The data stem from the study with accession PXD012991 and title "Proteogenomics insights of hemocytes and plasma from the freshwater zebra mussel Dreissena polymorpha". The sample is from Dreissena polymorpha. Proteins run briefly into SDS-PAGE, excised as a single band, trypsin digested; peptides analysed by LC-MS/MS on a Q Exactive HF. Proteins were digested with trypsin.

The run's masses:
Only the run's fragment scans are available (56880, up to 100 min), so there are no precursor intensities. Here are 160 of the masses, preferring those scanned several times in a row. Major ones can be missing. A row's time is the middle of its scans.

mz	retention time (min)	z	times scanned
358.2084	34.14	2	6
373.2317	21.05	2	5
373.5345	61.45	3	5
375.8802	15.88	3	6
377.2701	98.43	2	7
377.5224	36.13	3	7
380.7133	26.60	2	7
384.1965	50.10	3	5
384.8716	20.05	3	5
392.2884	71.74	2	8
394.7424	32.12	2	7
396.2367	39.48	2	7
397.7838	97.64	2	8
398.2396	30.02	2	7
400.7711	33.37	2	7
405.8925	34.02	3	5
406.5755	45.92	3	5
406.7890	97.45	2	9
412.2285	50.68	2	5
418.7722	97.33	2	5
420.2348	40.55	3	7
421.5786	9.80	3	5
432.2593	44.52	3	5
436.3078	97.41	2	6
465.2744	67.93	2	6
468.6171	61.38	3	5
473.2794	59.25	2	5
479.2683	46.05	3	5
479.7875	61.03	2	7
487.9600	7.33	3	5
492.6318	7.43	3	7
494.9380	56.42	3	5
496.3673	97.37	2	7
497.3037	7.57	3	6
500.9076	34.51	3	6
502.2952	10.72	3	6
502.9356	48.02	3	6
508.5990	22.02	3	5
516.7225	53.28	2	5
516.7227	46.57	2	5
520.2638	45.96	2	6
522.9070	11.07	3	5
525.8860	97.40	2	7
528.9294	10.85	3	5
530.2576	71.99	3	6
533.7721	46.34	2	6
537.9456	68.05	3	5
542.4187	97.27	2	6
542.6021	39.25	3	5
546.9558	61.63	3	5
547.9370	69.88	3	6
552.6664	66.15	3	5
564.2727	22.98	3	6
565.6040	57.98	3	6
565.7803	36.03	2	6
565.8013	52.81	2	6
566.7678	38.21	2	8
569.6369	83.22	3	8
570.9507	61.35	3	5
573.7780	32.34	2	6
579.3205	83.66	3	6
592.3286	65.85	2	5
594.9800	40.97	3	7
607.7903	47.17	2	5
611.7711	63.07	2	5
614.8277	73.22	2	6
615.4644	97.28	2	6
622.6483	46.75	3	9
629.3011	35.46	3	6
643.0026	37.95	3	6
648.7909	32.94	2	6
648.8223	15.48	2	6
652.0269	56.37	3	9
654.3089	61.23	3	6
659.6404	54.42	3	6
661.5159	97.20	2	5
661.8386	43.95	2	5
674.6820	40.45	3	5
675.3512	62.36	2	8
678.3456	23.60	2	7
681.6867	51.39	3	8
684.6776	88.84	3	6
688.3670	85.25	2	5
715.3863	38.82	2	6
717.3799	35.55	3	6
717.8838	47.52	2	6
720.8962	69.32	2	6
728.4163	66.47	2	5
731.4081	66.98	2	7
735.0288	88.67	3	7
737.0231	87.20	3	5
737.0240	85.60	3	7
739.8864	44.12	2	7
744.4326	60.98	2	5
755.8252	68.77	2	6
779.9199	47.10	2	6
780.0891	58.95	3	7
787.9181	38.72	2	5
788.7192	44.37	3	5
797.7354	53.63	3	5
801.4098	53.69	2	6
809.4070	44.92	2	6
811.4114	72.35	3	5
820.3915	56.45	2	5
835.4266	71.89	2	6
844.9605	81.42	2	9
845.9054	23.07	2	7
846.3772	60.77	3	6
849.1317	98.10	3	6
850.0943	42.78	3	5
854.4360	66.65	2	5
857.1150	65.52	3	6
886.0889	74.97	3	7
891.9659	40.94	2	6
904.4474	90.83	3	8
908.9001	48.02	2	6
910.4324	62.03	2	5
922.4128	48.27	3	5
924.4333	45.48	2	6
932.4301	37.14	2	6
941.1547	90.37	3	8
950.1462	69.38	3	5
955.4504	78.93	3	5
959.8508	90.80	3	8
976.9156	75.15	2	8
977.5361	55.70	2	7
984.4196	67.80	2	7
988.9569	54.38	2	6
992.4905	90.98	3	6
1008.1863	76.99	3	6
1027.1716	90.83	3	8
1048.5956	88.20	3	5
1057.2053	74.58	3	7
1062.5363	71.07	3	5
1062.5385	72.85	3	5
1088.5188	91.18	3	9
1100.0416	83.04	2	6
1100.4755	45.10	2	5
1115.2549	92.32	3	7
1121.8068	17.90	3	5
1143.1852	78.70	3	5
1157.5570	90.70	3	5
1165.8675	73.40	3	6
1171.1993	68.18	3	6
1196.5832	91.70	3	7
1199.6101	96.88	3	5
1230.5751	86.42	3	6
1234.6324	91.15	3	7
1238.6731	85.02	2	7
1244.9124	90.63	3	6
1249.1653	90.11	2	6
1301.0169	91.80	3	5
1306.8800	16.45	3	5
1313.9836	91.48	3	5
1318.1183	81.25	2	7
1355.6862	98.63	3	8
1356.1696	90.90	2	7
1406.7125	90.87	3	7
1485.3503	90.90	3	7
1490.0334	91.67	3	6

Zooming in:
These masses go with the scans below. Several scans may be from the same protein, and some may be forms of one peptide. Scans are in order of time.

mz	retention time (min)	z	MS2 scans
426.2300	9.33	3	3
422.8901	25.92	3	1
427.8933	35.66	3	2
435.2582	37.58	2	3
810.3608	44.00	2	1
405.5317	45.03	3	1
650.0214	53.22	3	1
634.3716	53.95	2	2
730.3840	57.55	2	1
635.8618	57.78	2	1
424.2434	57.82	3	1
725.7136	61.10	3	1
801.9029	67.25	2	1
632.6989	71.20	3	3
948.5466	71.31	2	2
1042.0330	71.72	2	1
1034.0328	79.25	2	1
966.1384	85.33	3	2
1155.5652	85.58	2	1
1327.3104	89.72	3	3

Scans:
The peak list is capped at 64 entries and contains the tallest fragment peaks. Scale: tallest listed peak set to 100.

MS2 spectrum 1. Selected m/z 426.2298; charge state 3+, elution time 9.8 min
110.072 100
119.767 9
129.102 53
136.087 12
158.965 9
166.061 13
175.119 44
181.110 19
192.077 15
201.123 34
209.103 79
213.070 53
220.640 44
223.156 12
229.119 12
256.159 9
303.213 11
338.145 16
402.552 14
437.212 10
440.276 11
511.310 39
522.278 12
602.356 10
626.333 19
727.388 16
Assignment: AHEVLTDAHKR
Probability: 0.99
Peak identities: {"H immonium": 110.072, "y1": 175.119, "a2": 181.110, "int(EV-28)": 201.123, "b2": 209.103, "y3^2+": 220.640, "int(EV)": 229.119, "y4^2+": 256.159, "y2": 303.213, "b3": 338.145, "y10^3+": 402.552, "b4": 437.212, "y3": 440.276, "y4": 511.310, "y5": 626.333, "y6": 727.388}

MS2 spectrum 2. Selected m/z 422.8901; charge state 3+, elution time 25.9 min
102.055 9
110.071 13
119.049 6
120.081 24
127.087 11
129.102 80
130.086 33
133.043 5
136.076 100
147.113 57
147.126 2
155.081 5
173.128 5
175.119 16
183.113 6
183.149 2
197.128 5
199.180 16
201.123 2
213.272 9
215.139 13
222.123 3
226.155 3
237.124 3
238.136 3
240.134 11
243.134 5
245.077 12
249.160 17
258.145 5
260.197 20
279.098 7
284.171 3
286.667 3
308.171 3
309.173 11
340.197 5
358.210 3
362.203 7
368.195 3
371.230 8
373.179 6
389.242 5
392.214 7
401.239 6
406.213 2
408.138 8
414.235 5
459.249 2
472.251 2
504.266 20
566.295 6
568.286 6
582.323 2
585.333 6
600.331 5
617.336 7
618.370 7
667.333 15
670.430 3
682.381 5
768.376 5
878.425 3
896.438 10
Assignment: LEKGATYDEIK
Probability: 0.99
Peak identities: {"E immonium": 102.055, "y1-18": 129.102, "y1-17": 130.086, "Y immonium": 136.076, "y1": 147.113, "a2": 215.139, "int(EK-18)": 240.134, "b2": 243.134, "int(DE)": 245.077, "int(EK)": 258.145, "y2": 260.197, "int(YD)": 279.098, "int(KGAT)": 358.210, "b3": 371.230, "y3": 389.242, "int(YDE)": 408.138, "y4": 504.266, "y10-18^2+": 568.286, "b6-18": 582.323, "b6": 600.331, "y5": 667.333, "y6": 768.376, "b8": 878.425, "y8": 896.438}

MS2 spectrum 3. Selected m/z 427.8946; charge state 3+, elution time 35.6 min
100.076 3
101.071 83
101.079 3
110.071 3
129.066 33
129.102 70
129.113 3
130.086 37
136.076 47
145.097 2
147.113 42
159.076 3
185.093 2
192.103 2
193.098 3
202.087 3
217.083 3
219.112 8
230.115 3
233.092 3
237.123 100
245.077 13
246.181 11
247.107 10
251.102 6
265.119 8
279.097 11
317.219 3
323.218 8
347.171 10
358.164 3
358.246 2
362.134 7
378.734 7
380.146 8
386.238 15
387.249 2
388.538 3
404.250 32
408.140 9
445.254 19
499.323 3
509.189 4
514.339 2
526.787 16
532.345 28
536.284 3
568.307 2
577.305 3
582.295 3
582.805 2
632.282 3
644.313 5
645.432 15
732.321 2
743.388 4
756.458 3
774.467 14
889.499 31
Assignment: GATYDEIKSAVK
Probability: 0.99
Peak identities: {"a2": 101.071, "b2": 129.066, "y1-18": 129.102, "y1-17": 130.086, "Y immonium": 136.076, "y1": 147.113, "int(SA)": 159.076, "int(DE-28)": 217.083, "b3": 230.115, "int(TY-28)": 237.123, "int(DE)": 245.077, "y2": 246.181, "int(TY-18)": 247.107, "int(YD-28)": 251.102, "int(TY)": 265.119, "int(YD)": 279.097, "y3": 317.219, "y6^2+": 323.218, "int(DEI)": 358.164, "int(TYD-18)": 362.134, "y7-18^2+": 378.734, "int(TYD)": 380.146, "y4-18": 386.238, "y4": 404.250, "int(YDE)": 408.140, "y8^2+": 445.254, "int(TYDE)": 509.189, "y5-18": 514.339, "y9^2+": 526.787, "y5": 532.345, "y10-18^2+": 568.307, "y10^2+": 577.305, "y6": 645.432, "b7-18": 732.321, "y7-18": 756.458, "y7": 774.467, "y8": 889.499}

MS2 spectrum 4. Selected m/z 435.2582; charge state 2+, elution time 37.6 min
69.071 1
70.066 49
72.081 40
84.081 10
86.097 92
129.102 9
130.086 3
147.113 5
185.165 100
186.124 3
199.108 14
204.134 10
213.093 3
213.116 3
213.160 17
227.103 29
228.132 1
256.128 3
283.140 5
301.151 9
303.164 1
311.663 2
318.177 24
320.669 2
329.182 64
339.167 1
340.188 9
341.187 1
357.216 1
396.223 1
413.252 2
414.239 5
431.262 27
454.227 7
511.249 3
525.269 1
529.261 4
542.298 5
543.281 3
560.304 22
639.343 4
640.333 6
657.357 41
Assignment: VIPELNGK
Probability: 0.99
Peak identities: {"P immonium": 70.066, "V immonium": 72.081, "K-17 immonium": 84.081, "L/I immonium": 86.097, "y1-18": 129.102, "y1-17": 130.086, "y1": 147.113, "a2": 185.165, "y2-18": 186.124, "int(PE-28)": 199.108, "y2": 204.134, "b2": 213.160, "int(PE)": 227.103, "int(LN)": 228.132, "y3-17": 301.151, "y3": 318.177, "y6-17^2+": 320.669, "y6^2+": 329.182, "int(IPE)": 340.188, "y4-18": 413.252, "y4-17": 414.239, "y4": 431.262, "int(PELN)": 454.227, "int(PELNG)": 511.249, "y5-18": 542.298, "y5-17": 543.281, "y5": 560.304, "y6-18": 639.343, "y6-17": 640.333, "y6": 657.357}

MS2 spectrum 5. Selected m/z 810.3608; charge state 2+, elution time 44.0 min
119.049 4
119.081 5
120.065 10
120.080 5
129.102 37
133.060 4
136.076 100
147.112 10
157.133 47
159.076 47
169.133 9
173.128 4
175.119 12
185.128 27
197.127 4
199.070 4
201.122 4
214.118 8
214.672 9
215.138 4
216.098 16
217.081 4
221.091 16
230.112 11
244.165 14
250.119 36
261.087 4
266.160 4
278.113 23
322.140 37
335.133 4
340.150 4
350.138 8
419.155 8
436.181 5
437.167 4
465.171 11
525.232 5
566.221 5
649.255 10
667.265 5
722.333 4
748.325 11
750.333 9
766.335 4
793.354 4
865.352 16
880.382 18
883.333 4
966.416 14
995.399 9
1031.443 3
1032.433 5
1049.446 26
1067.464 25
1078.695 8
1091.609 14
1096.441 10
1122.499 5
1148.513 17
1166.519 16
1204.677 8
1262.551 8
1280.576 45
Assignment: ALTDPDHDTTVNYGT
Probability: 0.98
Peak identities: {"y1": 120.065, "Y immonium": 136.076, "a2": 157.133, "y2-18": 159.076, "int(TV-28)": 173.128, "b2": 185.128, "int(LT-18)": 197.127, "int(TD-18)": 199.070, "int(TV)": 201.122, "int(VN)": 214.118, "int(LT)": 215.138, "int(TD)": 217.081, "int(YG)": 221.091, "int(NY-28)": 250.119, "int(NY)": 278.113, "y3-18": 322.140, "int(NYG)": 335.133, "y3": 340.150, "y4-18": 436.181, "y4-17": 437.167, "int(DPDH)": 465.171, "b10-18^2+": 525.232, "int(PDHDT)": 566.221, "int(PDHDTT)": 667.265, "y14-17^2+": 766.335, "b9": 966.416, "b10-18": 1049.446, "b10": 1067.464, "b11-18": 1148.513, "b12": 1280.576}

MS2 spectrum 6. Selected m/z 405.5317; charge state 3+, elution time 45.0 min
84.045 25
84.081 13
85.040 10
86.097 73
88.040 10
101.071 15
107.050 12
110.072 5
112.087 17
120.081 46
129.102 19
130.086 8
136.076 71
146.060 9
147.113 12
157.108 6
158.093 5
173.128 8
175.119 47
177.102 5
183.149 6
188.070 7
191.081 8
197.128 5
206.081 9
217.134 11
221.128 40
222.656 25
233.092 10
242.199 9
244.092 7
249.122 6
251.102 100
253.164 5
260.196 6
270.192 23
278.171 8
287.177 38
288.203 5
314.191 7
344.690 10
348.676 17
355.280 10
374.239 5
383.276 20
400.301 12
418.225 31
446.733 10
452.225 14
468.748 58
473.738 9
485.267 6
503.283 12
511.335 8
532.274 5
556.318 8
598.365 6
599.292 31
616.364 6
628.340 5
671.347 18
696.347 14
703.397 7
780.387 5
Assignment: DYTFDEIRR
Probability: 0.99
Peak identities: {"E-18 immonium": 84.045, "L/I immonium": 86.097, "a1": 88.040, "R-17 immonium": 112.087, "F immonium": 120.081, "Y immonium": 136.076, "y1-18": 157.108, "y1-17": 158.093, "y1": 175.119, "int(TF-28)": 221.128, "y3^2+": 222.656, "int(IR-28)": 242.199, "int(TF)": 249.122, "a2": 251.102, "int(IR)": 270.192, "y4-18^2+": 278.171, "y4^2+": 287.177, "y2-17": 314.191, "y5^2+": 344.690, "y6^2+": 418.225, "y7^2+": 468.748, "y4-17": 556.318, "y5-17": 671.347}

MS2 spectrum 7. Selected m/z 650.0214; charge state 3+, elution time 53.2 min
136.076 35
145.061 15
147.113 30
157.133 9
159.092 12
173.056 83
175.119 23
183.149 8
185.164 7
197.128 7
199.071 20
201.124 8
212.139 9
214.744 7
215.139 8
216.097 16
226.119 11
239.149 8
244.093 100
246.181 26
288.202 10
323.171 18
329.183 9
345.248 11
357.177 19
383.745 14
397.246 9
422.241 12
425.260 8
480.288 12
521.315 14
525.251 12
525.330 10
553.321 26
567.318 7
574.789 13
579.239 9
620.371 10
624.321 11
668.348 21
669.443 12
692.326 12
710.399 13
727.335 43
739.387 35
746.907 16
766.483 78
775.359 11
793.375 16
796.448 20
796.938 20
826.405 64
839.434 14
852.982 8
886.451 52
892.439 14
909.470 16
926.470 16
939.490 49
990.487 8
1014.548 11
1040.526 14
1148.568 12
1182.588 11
Assignment: DGALVVRPDSGDPPQVVVK
Probability: 0.90
Peak identities: {"a2": 145.061, "y1": 147.113, "b2": 173.056, "a3": 216.097, "b3": 244.093, "y2": 246.181, "int(PPQ)": 323.171, "a4": 329.183, "y3": 345.248, "b4": 357.177, "y7^2+": 383.745, "int(PPQV)": 422.241, "y14^2+": 746.907, "y7": 766.483, "y15^2+": 796.448, "y16^2+": 852.982, "b12": 1182.588}

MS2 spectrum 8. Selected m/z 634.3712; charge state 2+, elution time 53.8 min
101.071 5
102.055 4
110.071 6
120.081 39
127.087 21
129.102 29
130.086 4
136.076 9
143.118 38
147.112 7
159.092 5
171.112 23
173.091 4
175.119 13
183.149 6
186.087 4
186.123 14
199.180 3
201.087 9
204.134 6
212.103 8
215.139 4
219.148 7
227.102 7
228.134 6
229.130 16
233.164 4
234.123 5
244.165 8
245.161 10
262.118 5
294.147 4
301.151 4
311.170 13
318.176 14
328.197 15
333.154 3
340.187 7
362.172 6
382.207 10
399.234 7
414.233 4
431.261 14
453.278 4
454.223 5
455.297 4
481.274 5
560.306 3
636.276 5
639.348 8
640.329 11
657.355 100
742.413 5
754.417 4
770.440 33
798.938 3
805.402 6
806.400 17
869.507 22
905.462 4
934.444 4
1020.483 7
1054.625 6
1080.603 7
Compared with scan 4, this peptide measures about 398.23 Da heavier. Shared peaks include that scan's y1, y2, y3, y4, y5 and y6.
Assignment: AVGK[+43.0058]VIPELNGK
Probability: 0.90
Peak identities: {"E immonium": 102.055, "y1-18": 129.102, "y1-17": 130.086, "a2": 143.118, "y1": 147.112, "b2": 171.112, "y2-18": 186.123, "y2": 204.134, "int(PE)": 227.102, "b3": 228.134, "int(GK[+43.0058])": 229.130, "y3-17": 301.151, "y3": 318.176, "int(VGK[+43.0058])": 328.197, "int(IPE)": 340.187, "b4-17": 382.207, "b4": 399.234, "y4-17": 414.233, "y4": 431.261, "b5-17": 481.274, "y5": 560.306, "y6-18": 639.348, "y6-17": 640.329, "y6": 657.355, "y7": 770.440, "y8": 869.507, "y10-17": 1080.603}

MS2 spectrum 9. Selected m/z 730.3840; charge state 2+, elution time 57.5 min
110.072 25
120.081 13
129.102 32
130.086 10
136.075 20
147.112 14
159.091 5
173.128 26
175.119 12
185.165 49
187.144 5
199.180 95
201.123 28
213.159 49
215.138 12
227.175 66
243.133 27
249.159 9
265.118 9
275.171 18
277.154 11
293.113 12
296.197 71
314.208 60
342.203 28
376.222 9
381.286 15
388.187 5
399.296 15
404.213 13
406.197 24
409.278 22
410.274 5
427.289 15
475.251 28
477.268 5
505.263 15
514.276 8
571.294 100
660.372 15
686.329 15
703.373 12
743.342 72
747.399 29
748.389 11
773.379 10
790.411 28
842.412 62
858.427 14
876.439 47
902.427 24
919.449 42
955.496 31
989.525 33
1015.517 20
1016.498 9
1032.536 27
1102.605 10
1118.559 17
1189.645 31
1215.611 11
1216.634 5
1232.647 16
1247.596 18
Assignment: VLEYLVGDGPQNR
Probability: 0.99
Peak identities: {"Y immonium": 136.075, "y1": 175.119, "a2": 185.165, "b2": 213.159, "a3": 314.208, "b3": 342.203, "int(YLV)": 376.222, "int(LEY-18)": 388.187, "int(LEY)": 406.197, "a4": 477.268, "b4": 505.263, "y4": 514.276, "y5": 571.294, "y6": 686.329, "y7": 743.342, "y8": 842.412, "y9": 955.496, "y10": 1118.559, "y11": 1247.596}

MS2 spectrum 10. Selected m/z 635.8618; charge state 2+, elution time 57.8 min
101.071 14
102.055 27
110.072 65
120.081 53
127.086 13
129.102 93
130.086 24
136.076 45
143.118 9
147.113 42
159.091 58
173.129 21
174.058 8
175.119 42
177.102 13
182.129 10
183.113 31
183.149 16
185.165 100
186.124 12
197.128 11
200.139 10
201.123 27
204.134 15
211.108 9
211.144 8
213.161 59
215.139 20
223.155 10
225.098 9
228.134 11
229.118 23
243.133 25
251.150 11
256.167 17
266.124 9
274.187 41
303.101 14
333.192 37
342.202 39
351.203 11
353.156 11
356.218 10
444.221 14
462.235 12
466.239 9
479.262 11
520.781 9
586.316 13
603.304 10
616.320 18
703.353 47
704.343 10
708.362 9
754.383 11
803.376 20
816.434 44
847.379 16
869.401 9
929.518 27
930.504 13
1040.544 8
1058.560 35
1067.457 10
Assignment: VLEILSHQFGK
Probability: 0.99
Peak identities: {"Q immonium": 101.071, "E immonium": 102.055, "H immonium": 110.072, "F immonium": 120.081, "y1-18": 129.102, "y1-17": 130.086, "y1": 147.113, "int(LS-28)": 173.129, "int(LS-18)": 183.113, "a2": 185.165, "y2-18": 186.124, "int(LS)": 201.123, "y2": 204.134, "b2": 213.161, "int(LE-28)": 215.139, "int(SH)": 225.098, "int(LE)": 243.133, "int(HQ)": 266.124, "y3-18": 333.192, "b3": 342.202, "y3": 351.203, "int(SHQ)": 353.156, "int(LEI)": 356.218, "y4-17": 462.235, "int(LSHQ)": 466.239, "y4": 479.262, "y9-18^2+": 520.781, "y5": 616.320, "y6": 703.353, "y7": 816.434, "y8": 929.518, "y9-18": 1040.544, "y9": 1058.560}

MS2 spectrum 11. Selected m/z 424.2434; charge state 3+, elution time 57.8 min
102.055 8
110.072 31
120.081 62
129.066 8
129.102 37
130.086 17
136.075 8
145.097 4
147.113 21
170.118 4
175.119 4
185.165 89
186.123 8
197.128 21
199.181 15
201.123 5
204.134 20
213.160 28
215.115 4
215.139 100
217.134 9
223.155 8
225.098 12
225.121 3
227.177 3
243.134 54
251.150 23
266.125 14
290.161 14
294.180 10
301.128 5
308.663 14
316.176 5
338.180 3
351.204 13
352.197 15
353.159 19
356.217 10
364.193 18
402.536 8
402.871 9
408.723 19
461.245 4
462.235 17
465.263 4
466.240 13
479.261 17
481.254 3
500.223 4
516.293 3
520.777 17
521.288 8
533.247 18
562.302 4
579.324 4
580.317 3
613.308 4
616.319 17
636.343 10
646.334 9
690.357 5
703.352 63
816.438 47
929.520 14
The same neutral mass as scan 10, at another charge and at about the same time. Shared peaks include that scan's y1, y2, y3, y4, y5, y6, y7 and y8.
Assignment: VLEILSHQFGK
Probability: 0.99
Peak identities: {"E immonium": 102.055, "H immonium": 110.072, "F immonium": 120.081, "y1-18": 129.102, "y1-17": 130.086, "y1": 147.113, "a2": 185.165, "y2-18": 186.123, "int(IL-28)": 199.181, "int(LS)": 201.123, "y2": 204.134, "b2": 213.160, "int(LE-28)": 215.139, "int(SH)": 225.098, "int(LE-18)": 225.121, "int(IL)": 227.177, "int(LE)": 243.134, "int(HQ)": 266.125, "y5^2+": 308.663, "int(LSH)": 338.180, "y3": 351.204, "int(SHQ)": 353.159, "int(LEI)": 356.217, "y7^2+": 408.723, "y4-17": 462.235, "y8^2+": 465.263, "int(LSHQ)": 466.240, "y4": 479.261, "int(SHQF)": 500.223, "y9-18^2+": 520.777, "y5": 616.319, "y6": 703.352, "y7": 816.438, "y8": 929.520}

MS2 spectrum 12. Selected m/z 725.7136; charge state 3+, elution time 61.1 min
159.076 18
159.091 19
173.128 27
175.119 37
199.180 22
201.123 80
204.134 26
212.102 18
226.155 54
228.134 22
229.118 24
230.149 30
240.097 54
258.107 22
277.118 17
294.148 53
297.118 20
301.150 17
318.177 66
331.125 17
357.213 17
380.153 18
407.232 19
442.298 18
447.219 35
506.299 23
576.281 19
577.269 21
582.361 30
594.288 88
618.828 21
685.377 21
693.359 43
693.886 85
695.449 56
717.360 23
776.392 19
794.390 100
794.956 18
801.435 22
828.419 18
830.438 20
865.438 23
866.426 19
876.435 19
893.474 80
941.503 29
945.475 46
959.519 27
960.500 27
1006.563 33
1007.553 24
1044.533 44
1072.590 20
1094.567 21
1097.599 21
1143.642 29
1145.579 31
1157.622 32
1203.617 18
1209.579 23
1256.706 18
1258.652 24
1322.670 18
Assignment: EQGTGDPKKDLLVTVFENGK
Probability: 0.90
Peak identities: {"y2": 204.134, "b2-18": 240.097, "b2": 258.107, "b3-18": 297.118, "y3-17": 301.150, "y3": 318.177, "int(GTGD)": 331.125, "int(KDL)": 357.213, "y4": 447.219, "y5-18": 576.281, "y5-17": 577.269, "int(PKKDL)": 582.361, "y5": 594.288, "y6": 693.359, "int(PKKDLL)": 695.449, "y7-18": 776.392, "y8-17": 876.435, "y8": 893.474, "y18^2+": 959.519, "y9": 1006.563}

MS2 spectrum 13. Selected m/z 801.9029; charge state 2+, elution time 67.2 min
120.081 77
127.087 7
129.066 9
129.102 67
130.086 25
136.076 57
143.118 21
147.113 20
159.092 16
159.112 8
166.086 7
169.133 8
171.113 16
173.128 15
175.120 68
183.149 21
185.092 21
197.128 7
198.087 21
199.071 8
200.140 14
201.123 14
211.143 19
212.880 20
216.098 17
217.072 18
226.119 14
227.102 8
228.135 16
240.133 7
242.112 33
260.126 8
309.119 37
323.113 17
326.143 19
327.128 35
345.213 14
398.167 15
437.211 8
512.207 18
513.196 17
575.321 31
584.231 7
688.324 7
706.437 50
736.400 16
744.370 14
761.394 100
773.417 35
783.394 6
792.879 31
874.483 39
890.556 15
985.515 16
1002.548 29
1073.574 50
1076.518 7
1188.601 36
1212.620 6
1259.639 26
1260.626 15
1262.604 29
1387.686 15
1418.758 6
Assignment: QSQADAQLPNLFDR
Probability: 0.90
Peak identities: {"F immonium": 120.081, "y1": 175.120, "int(LP-28)": 183.149, "b2-18": 198.087, "b2-17": 199.071, "int(NL-28)": 200.140, "int(LP)": 211.143, "b2": 216.098, "int(NL)": 228.135, "b3-18": 326.143, "b3-17": 327.128, "b4-17": 398.167, "y3": 437.211, "b5-18": 512.207, "b5-17": 513.196, "b6-17": 584.231, "y6-17": 744.370, "y6": 761.394, "y7": 874.483, "y8-17": 985.515, "y8": 1002.548, "y9": 1073.574, "y10": 1188.601, "y11": 1259.639, "y12": 1387.686}

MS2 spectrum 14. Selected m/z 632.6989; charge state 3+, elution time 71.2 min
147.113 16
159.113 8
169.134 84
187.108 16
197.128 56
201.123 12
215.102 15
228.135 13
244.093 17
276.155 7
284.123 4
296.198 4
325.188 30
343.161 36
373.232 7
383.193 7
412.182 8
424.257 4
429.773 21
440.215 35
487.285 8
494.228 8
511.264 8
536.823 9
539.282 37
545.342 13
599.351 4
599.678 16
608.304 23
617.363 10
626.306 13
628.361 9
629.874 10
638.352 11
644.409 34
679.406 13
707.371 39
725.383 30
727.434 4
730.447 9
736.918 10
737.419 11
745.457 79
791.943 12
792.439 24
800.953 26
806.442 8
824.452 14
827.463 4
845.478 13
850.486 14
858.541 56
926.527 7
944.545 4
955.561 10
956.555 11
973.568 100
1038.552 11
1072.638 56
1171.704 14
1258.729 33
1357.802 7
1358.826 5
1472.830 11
Assignment: VPVQDVSVVDLTVRLEK
Probability: 0.95
Peak identities: {"y1": 147.113, "int(VS-28)": 159.113, "a2": 169.134, "int(VS)": 187.108, "b2": 197.128, "int(TV)": 201.123, "int(DV)": 215.102, "int(VQ)": 228.135, "int(QD)": 244.093, "y2": 276.155, "b3": 296.198, "int(PVQ)": 325.188, "int(VQD)": 343.161, "y6^2+": 373.232, "b4": 424.257, "y7^2+": 429.773, "int(PVQD)": 440.215, "y8^2+": 487.285, "y9^2+": 536.823, "b5": 539.282, "y4": 545.342, "y16^3+": 599.678, "y11^2+": 629.874, "b6": 638.352, "y5": 644.409, "y12^2+": 679.406, "b7-18": 707.371, "b7": 725.383, "y13^2+": 736.918, "y13^2+ isotope": 737.419, "y6": 745.457, "y14-18^2+": 791.943, "y14-17^2+": 792.439, "y14^2+": 800.953, "b8-18": 806.442, "b8": 824.452, "y15^2+": 850.486, "y7": 858.541, "y8-18": 955.561, "y8": 973.568, "b10": 1038.552, "y9": 1072.638, "y10": 1171.704, "y11": 1258.729, "y12": 1357.802, "y13": 1472.830}

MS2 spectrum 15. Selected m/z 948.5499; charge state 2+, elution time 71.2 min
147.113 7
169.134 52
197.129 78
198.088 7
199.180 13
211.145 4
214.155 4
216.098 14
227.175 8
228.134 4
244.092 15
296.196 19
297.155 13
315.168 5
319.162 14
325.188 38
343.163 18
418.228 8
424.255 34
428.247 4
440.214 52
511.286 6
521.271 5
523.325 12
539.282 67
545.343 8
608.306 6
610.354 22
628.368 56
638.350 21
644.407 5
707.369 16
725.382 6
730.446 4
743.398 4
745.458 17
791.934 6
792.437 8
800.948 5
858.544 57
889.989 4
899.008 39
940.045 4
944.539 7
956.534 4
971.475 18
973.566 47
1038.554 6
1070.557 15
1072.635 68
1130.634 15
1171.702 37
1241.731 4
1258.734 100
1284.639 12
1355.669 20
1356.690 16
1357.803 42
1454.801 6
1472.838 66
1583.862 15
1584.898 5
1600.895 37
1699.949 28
The same neutral mass as scan 14, at another charge and at about the same time. The peaks in common include scan 14's y7, y8, y9, y10, y11, y12, y13 and y14^2+.
Assignment: VPVQDVSVVDLTVRLEK
Probability: 0.90
Peak identities: {"y1": 147.113, "a2": 169.134, "b2": 197.129, "int(QD-28)": 216.098, "int(VQ)": 228.134, "int(QD)": 244.092, "b3": 296.196, "int(PVQ)": 325.188, "int(VQD)": 343.163, "b4": 424.255, "int(PVQD)": 440.214, "a5": 511.286, "b5-18": 521.271, "b5": 539.282, "y4": 545.343, "a6": 610.354, "b6": 638.350, "y5": 644.407, "b7-18": 707.369, "b7": 725.382, "y6": 745.458, "y14-17^2+": 792.437, "y14^2+": 800.948, "y7": 858.544, "y16^2+": 899.008, "y8-17": 956.534, "y8": 973.566, "b10": 1038.554, "y9": 1072.635, "y10": 1171.702, "y11": 1258.734, "y12": 1357.803, "y13": 1472.838, "y14-17": 1583.862, "y14": 1600.895, "y15": 1699.949}

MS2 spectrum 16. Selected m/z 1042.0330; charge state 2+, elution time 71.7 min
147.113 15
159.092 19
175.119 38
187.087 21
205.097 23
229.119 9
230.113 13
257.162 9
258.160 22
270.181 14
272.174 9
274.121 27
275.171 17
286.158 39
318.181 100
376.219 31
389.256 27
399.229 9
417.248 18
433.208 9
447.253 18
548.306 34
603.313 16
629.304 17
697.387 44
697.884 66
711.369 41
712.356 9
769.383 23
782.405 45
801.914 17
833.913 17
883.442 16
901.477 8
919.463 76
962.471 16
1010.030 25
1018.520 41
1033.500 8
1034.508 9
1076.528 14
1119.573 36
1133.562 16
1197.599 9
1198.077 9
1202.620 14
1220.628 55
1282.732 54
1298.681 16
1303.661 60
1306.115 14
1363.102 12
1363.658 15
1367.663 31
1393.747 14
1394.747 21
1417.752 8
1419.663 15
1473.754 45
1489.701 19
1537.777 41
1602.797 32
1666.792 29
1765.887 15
Assignment: FGIVEGLM[+15.9949]TTVHAYTATQK
Probability: 0.99
Peak identities: {"y1": 147.113, "b2-18": 187.087, "b2": 205.097, "int(VE)": 229.119, "int(TQ)": 230.113, "y2-18": 257.162, "int(GIV)": 270.181, "y2": 275.171, "b3": 318.181, "y3": 376.219, "a4": 389.256, "b4": 417.248, "y4": 447.253, "y5": 548.306, "b6": 603.313, "y6": 711.369, "y14^2+": 769.383, "y7": 782.405, "y15-64^2+": 801.914, "y15^2+": 833.913, "y16^2+": 883.442, "y8": 919.463, "prec-64^2+": 1010.030, "y9": 1018.520, "y10": 1119.573, "y11-18": 1202.620, "y11": 1220.628, "y12-64": 1303.661, "y12": 1367.663, "y14": 1537.777, "y15": 1666.792, "y16": 1765.887}

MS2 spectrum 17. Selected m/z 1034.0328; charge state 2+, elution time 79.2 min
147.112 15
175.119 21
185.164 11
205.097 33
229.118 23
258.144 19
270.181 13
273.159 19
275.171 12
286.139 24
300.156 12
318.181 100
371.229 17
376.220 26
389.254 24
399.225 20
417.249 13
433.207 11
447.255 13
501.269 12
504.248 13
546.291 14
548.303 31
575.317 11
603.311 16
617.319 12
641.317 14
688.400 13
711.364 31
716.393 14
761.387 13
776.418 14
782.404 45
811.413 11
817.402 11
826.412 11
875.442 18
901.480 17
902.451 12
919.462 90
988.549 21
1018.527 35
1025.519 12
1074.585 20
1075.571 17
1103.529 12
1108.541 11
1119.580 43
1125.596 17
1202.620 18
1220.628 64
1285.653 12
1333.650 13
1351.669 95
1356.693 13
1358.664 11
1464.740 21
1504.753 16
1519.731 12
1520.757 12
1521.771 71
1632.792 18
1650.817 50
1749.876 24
Relative to scan 16, this peptide measures about 16.00 Da lighter. The peaks in common include scan 16's y4, y5, y6, y7, y8, y9, y10 and y11. Shifted by that mass, divided by the ion's charge: that scan's y12 to 1351.669, y14 to 1521.771, y14^2+ to 761.387, y15 to 1650.817, y16 to 1749.876.
Assignment: FGIVEGLMTTVHAYTATQK
Probability: 0.99
Peak identities: {"y1": 147.112, "b2": 205.097, "int(VE)": 229.118, "y2-17": 258.144, "int(GIV)": 270.181, "y2": 275.171, "int(VEG)": 286.139, "int(EGL)": 300.156, "b3": 318.181, "y3": 376.220, "a4": 389.254, "int(GIVE)": 399.225, "b4": 417.249, "int(MTTV)": 433.207, "y4": 447.255, "b5": 546.291, "y5": 548.303, "a6": 575.317, "b6": 603.311, "a7": 688.400, "y6": 711.364, "b7": 716.393, "y14^2+": 761.387, "y7": 782.404, "y15-17^2+": 817.402, "y16^2+": 875.442, "y8": 919.462, "y9": 1018.527, "prec-17^2+": 1025.519, "y10": 1119.580, "y11-18": 1202.620, "y11": 1220.628, "b12": 1285.653, "y12-18": 1333.650, "y12": 1351.669, "b13": 1356.693, "y13": 1464.740, "y14-17": 1504.753, "y14": 1521.771, "y15-18": 1632.792, "y15": 1650.817, "y16": 1749.876}

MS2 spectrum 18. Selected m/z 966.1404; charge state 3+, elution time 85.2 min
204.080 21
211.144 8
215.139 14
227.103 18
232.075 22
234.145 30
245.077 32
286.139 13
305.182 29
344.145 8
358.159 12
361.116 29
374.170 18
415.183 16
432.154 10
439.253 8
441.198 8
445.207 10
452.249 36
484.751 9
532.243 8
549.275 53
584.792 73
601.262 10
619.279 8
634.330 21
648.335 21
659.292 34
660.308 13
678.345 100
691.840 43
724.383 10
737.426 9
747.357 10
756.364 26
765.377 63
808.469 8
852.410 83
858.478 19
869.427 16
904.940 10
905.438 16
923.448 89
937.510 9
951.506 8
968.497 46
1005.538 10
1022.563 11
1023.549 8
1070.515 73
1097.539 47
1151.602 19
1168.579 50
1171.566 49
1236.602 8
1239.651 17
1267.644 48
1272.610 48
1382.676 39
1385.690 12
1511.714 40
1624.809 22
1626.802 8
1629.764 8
Assignment: no reliable match

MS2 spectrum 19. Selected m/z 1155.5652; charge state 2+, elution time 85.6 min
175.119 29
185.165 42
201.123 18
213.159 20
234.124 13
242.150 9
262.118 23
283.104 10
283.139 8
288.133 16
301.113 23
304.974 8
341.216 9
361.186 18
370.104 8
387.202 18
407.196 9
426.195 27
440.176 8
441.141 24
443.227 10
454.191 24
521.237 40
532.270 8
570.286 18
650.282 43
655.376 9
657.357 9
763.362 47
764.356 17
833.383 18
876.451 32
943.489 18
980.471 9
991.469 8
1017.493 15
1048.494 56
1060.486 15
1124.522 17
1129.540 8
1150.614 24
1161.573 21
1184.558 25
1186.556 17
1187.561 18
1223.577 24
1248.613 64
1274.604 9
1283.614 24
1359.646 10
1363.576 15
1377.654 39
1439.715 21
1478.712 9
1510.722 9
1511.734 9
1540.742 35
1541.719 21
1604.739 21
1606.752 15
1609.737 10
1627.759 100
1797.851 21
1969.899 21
Assignment: VIQGDGISYESLGDILENMEK
Probability: 0.99
Peak identities: {"a2": 185.165, "int(IS)": 201.123, "b2": 213.159, "int(IQ)": 242.150, "int(QGD)": 301.113, "b3": 341.216, "y3": 407.196, "y4": 521.237, "b6": 570.286, "y5": 650.282, "y6": 763.362, "y7": 876.451, "y8": 991.469, "y9": 1048.494, "y10": 1161.573, "y11": 1248.613, "y12-18": 1359.646, "y12": 1377.654, "y13": 1540.742, "y14-18": 1609.737, "y14": 1627.759, "y16": 1797.851, "y18": 1969.899}

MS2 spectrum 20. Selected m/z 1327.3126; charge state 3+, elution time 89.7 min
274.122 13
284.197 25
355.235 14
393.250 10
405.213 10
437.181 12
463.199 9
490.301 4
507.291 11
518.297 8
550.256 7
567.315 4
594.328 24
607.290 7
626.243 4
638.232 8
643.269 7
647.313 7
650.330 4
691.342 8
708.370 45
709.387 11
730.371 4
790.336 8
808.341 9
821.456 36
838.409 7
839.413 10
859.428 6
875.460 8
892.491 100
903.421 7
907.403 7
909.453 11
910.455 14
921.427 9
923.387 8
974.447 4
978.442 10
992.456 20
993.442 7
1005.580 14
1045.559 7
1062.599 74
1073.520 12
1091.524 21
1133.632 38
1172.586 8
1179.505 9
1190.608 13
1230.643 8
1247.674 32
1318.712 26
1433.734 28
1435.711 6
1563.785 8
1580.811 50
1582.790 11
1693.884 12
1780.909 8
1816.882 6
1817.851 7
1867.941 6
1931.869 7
Assignment: GILAYTEEDVVSSDFIGDSNSSIFDANAGIALNSNFVK
Probability: 0.99
Peak identities: {"b3": 284.197, "b4": 355.235, "y3": 393.250, "a5": 490.301, "y4": 507.291, "b5": 518.297, "y11^2+": 567.315, "y5": 594.328, "y6-17": 691.342, "y6": 708.370, "b7-18": 730.371, "y7": 821.456, "b8-18": 859.428, "y8-17": 875.460, "y8": 892.491, "b9-18": 974.447, "b9": 992.456, "y9": 1005.580, "y10-17": 1045.559, "y10": 1062.599, "b10-18": 1073.520, "b10": 1091.524, "y11": 1133.632, "b11-18": 1172.586, "b11": 1190.608, "y12-17": 1230.643, "y12": 1247.674, "y13": 1318.712, "y14": 1433.734, "y15-17": 1563.785, "y15": 1580.811, "y16": 1693.884, "y17": 1780.909, "y18": 1867.941}

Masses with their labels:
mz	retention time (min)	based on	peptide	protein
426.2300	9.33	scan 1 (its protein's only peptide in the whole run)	AHEVLTDAHKR	J domain-containing protein (A0A9D4DT80) (rests on one peptide)
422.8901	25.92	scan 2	LEKGATYDEIK	Glyceraldehyde-3-phosphate dehydrogenase (A0A9D4GTI0)
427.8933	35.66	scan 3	GATYDEIKSAVK	Glyceraldehyde-3-phosphate dehydrogenase (A0A9D4GTI0)
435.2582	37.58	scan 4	VIPELNGK	Glyceraldehyde-3-phosphate dehydrogenase (A0A9D4GTI0)
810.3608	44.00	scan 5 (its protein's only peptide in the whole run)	ALTDPDHDTTVNYGT	Heme transporter hrg-1 (A0A9D4RQU6) (rests on one peptide)
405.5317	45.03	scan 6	DYTFDEIRR	Nicotinamide phosphoribosyltransferase (A0A9D4H6T9)
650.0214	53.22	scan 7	DGALVVRPDSGDPPQVVVK	Nicotinamide phosphoribosyltransferase (A0A9D4H6T9)
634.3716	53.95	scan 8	AVGK[+43.0058]VIPELNGK	Glyceraldehyde-3-phosphate dehydrogenase (A0A9D4GTI0)
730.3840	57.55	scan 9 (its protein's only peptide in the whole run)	VLEYLVGDGPQNR	Endoplasmic reticulum junction formation protein lunapark (A0A9D4BQZ6) (rests on one peptide)
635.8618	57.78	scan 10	VLEILSHQFGK	Nicotinamide phosphoribosyltransferase (A0A9D4H6T9)
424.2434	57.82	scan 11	VLEILSHQFGK	Nicotinamide phosphoribosyltransferase (A0A9D4H6T9)
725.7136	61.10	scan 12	EQGTGDPKKDLLVTVFENGK	Nicotinamide phosphoribosyltransferase (A0A9D4H6T9)
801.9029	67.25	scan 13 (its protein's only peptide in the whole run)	QSQADAQLPNLFDR	C2 DOCK-type domain-containing protein (A0A9D4QZI0) (rests on one peptide)
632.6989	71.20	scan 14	VPVQDVSVVDLTVRLEK	Glyceraldehyde-3-phosphate dehydrogenase (A0A9D4GTI0)
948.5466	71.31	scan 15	VPVQDVSVVDLTVRLEK	Glyceraldehyde-3-phosphate dehydrogenase (A0A9D4GTI0)
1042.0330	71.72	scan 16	FGIVEGLM[+15.9949]TTVHAYTATQK	Glyceraldehyde-3-phosphate dehydrogenase (A0A9D4GTI0)
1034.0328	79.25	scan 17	FGIVEGLMTTVHAYTATQK	Glyceraldehyde-3-phosphate dehydrogenase (A0A9D4GTI0)
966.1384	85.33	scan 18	not assigned	-
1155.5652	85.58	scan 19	VIQGDGISYESLGDILENMEK	Nicotinamide phosphoribosyltransferase (A0A9D4H6T9)
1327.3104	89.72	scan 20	GILAYTEEDVVSSDFIGDSNSSIFDANAGIALNSNFVK	Glyceraldehyde-3-phosphate dehydrogenase (A0A9D4GTI0)

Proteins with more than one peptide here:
- Scans 2, 3, 4, 8, 14, 15, 16, 17 and 20: 7 peptides of Glyceraldehyde-3-phosphate dehydrogenase (DPMN_123012, A0A9D4GTI0). These scans cover residues 168-186, 216-227, 235-263 and 272-309 of its 337 residues.
- Scans 6, 7, 10, 11, 12 and 19: 5 peptides of Nicotinamide phosphoribosyltransferase (DPMN_130006, A0A9D4H6T9). These scans cover residues 301-330, 346-366, 440-459 and 463-471 of its 484 residues.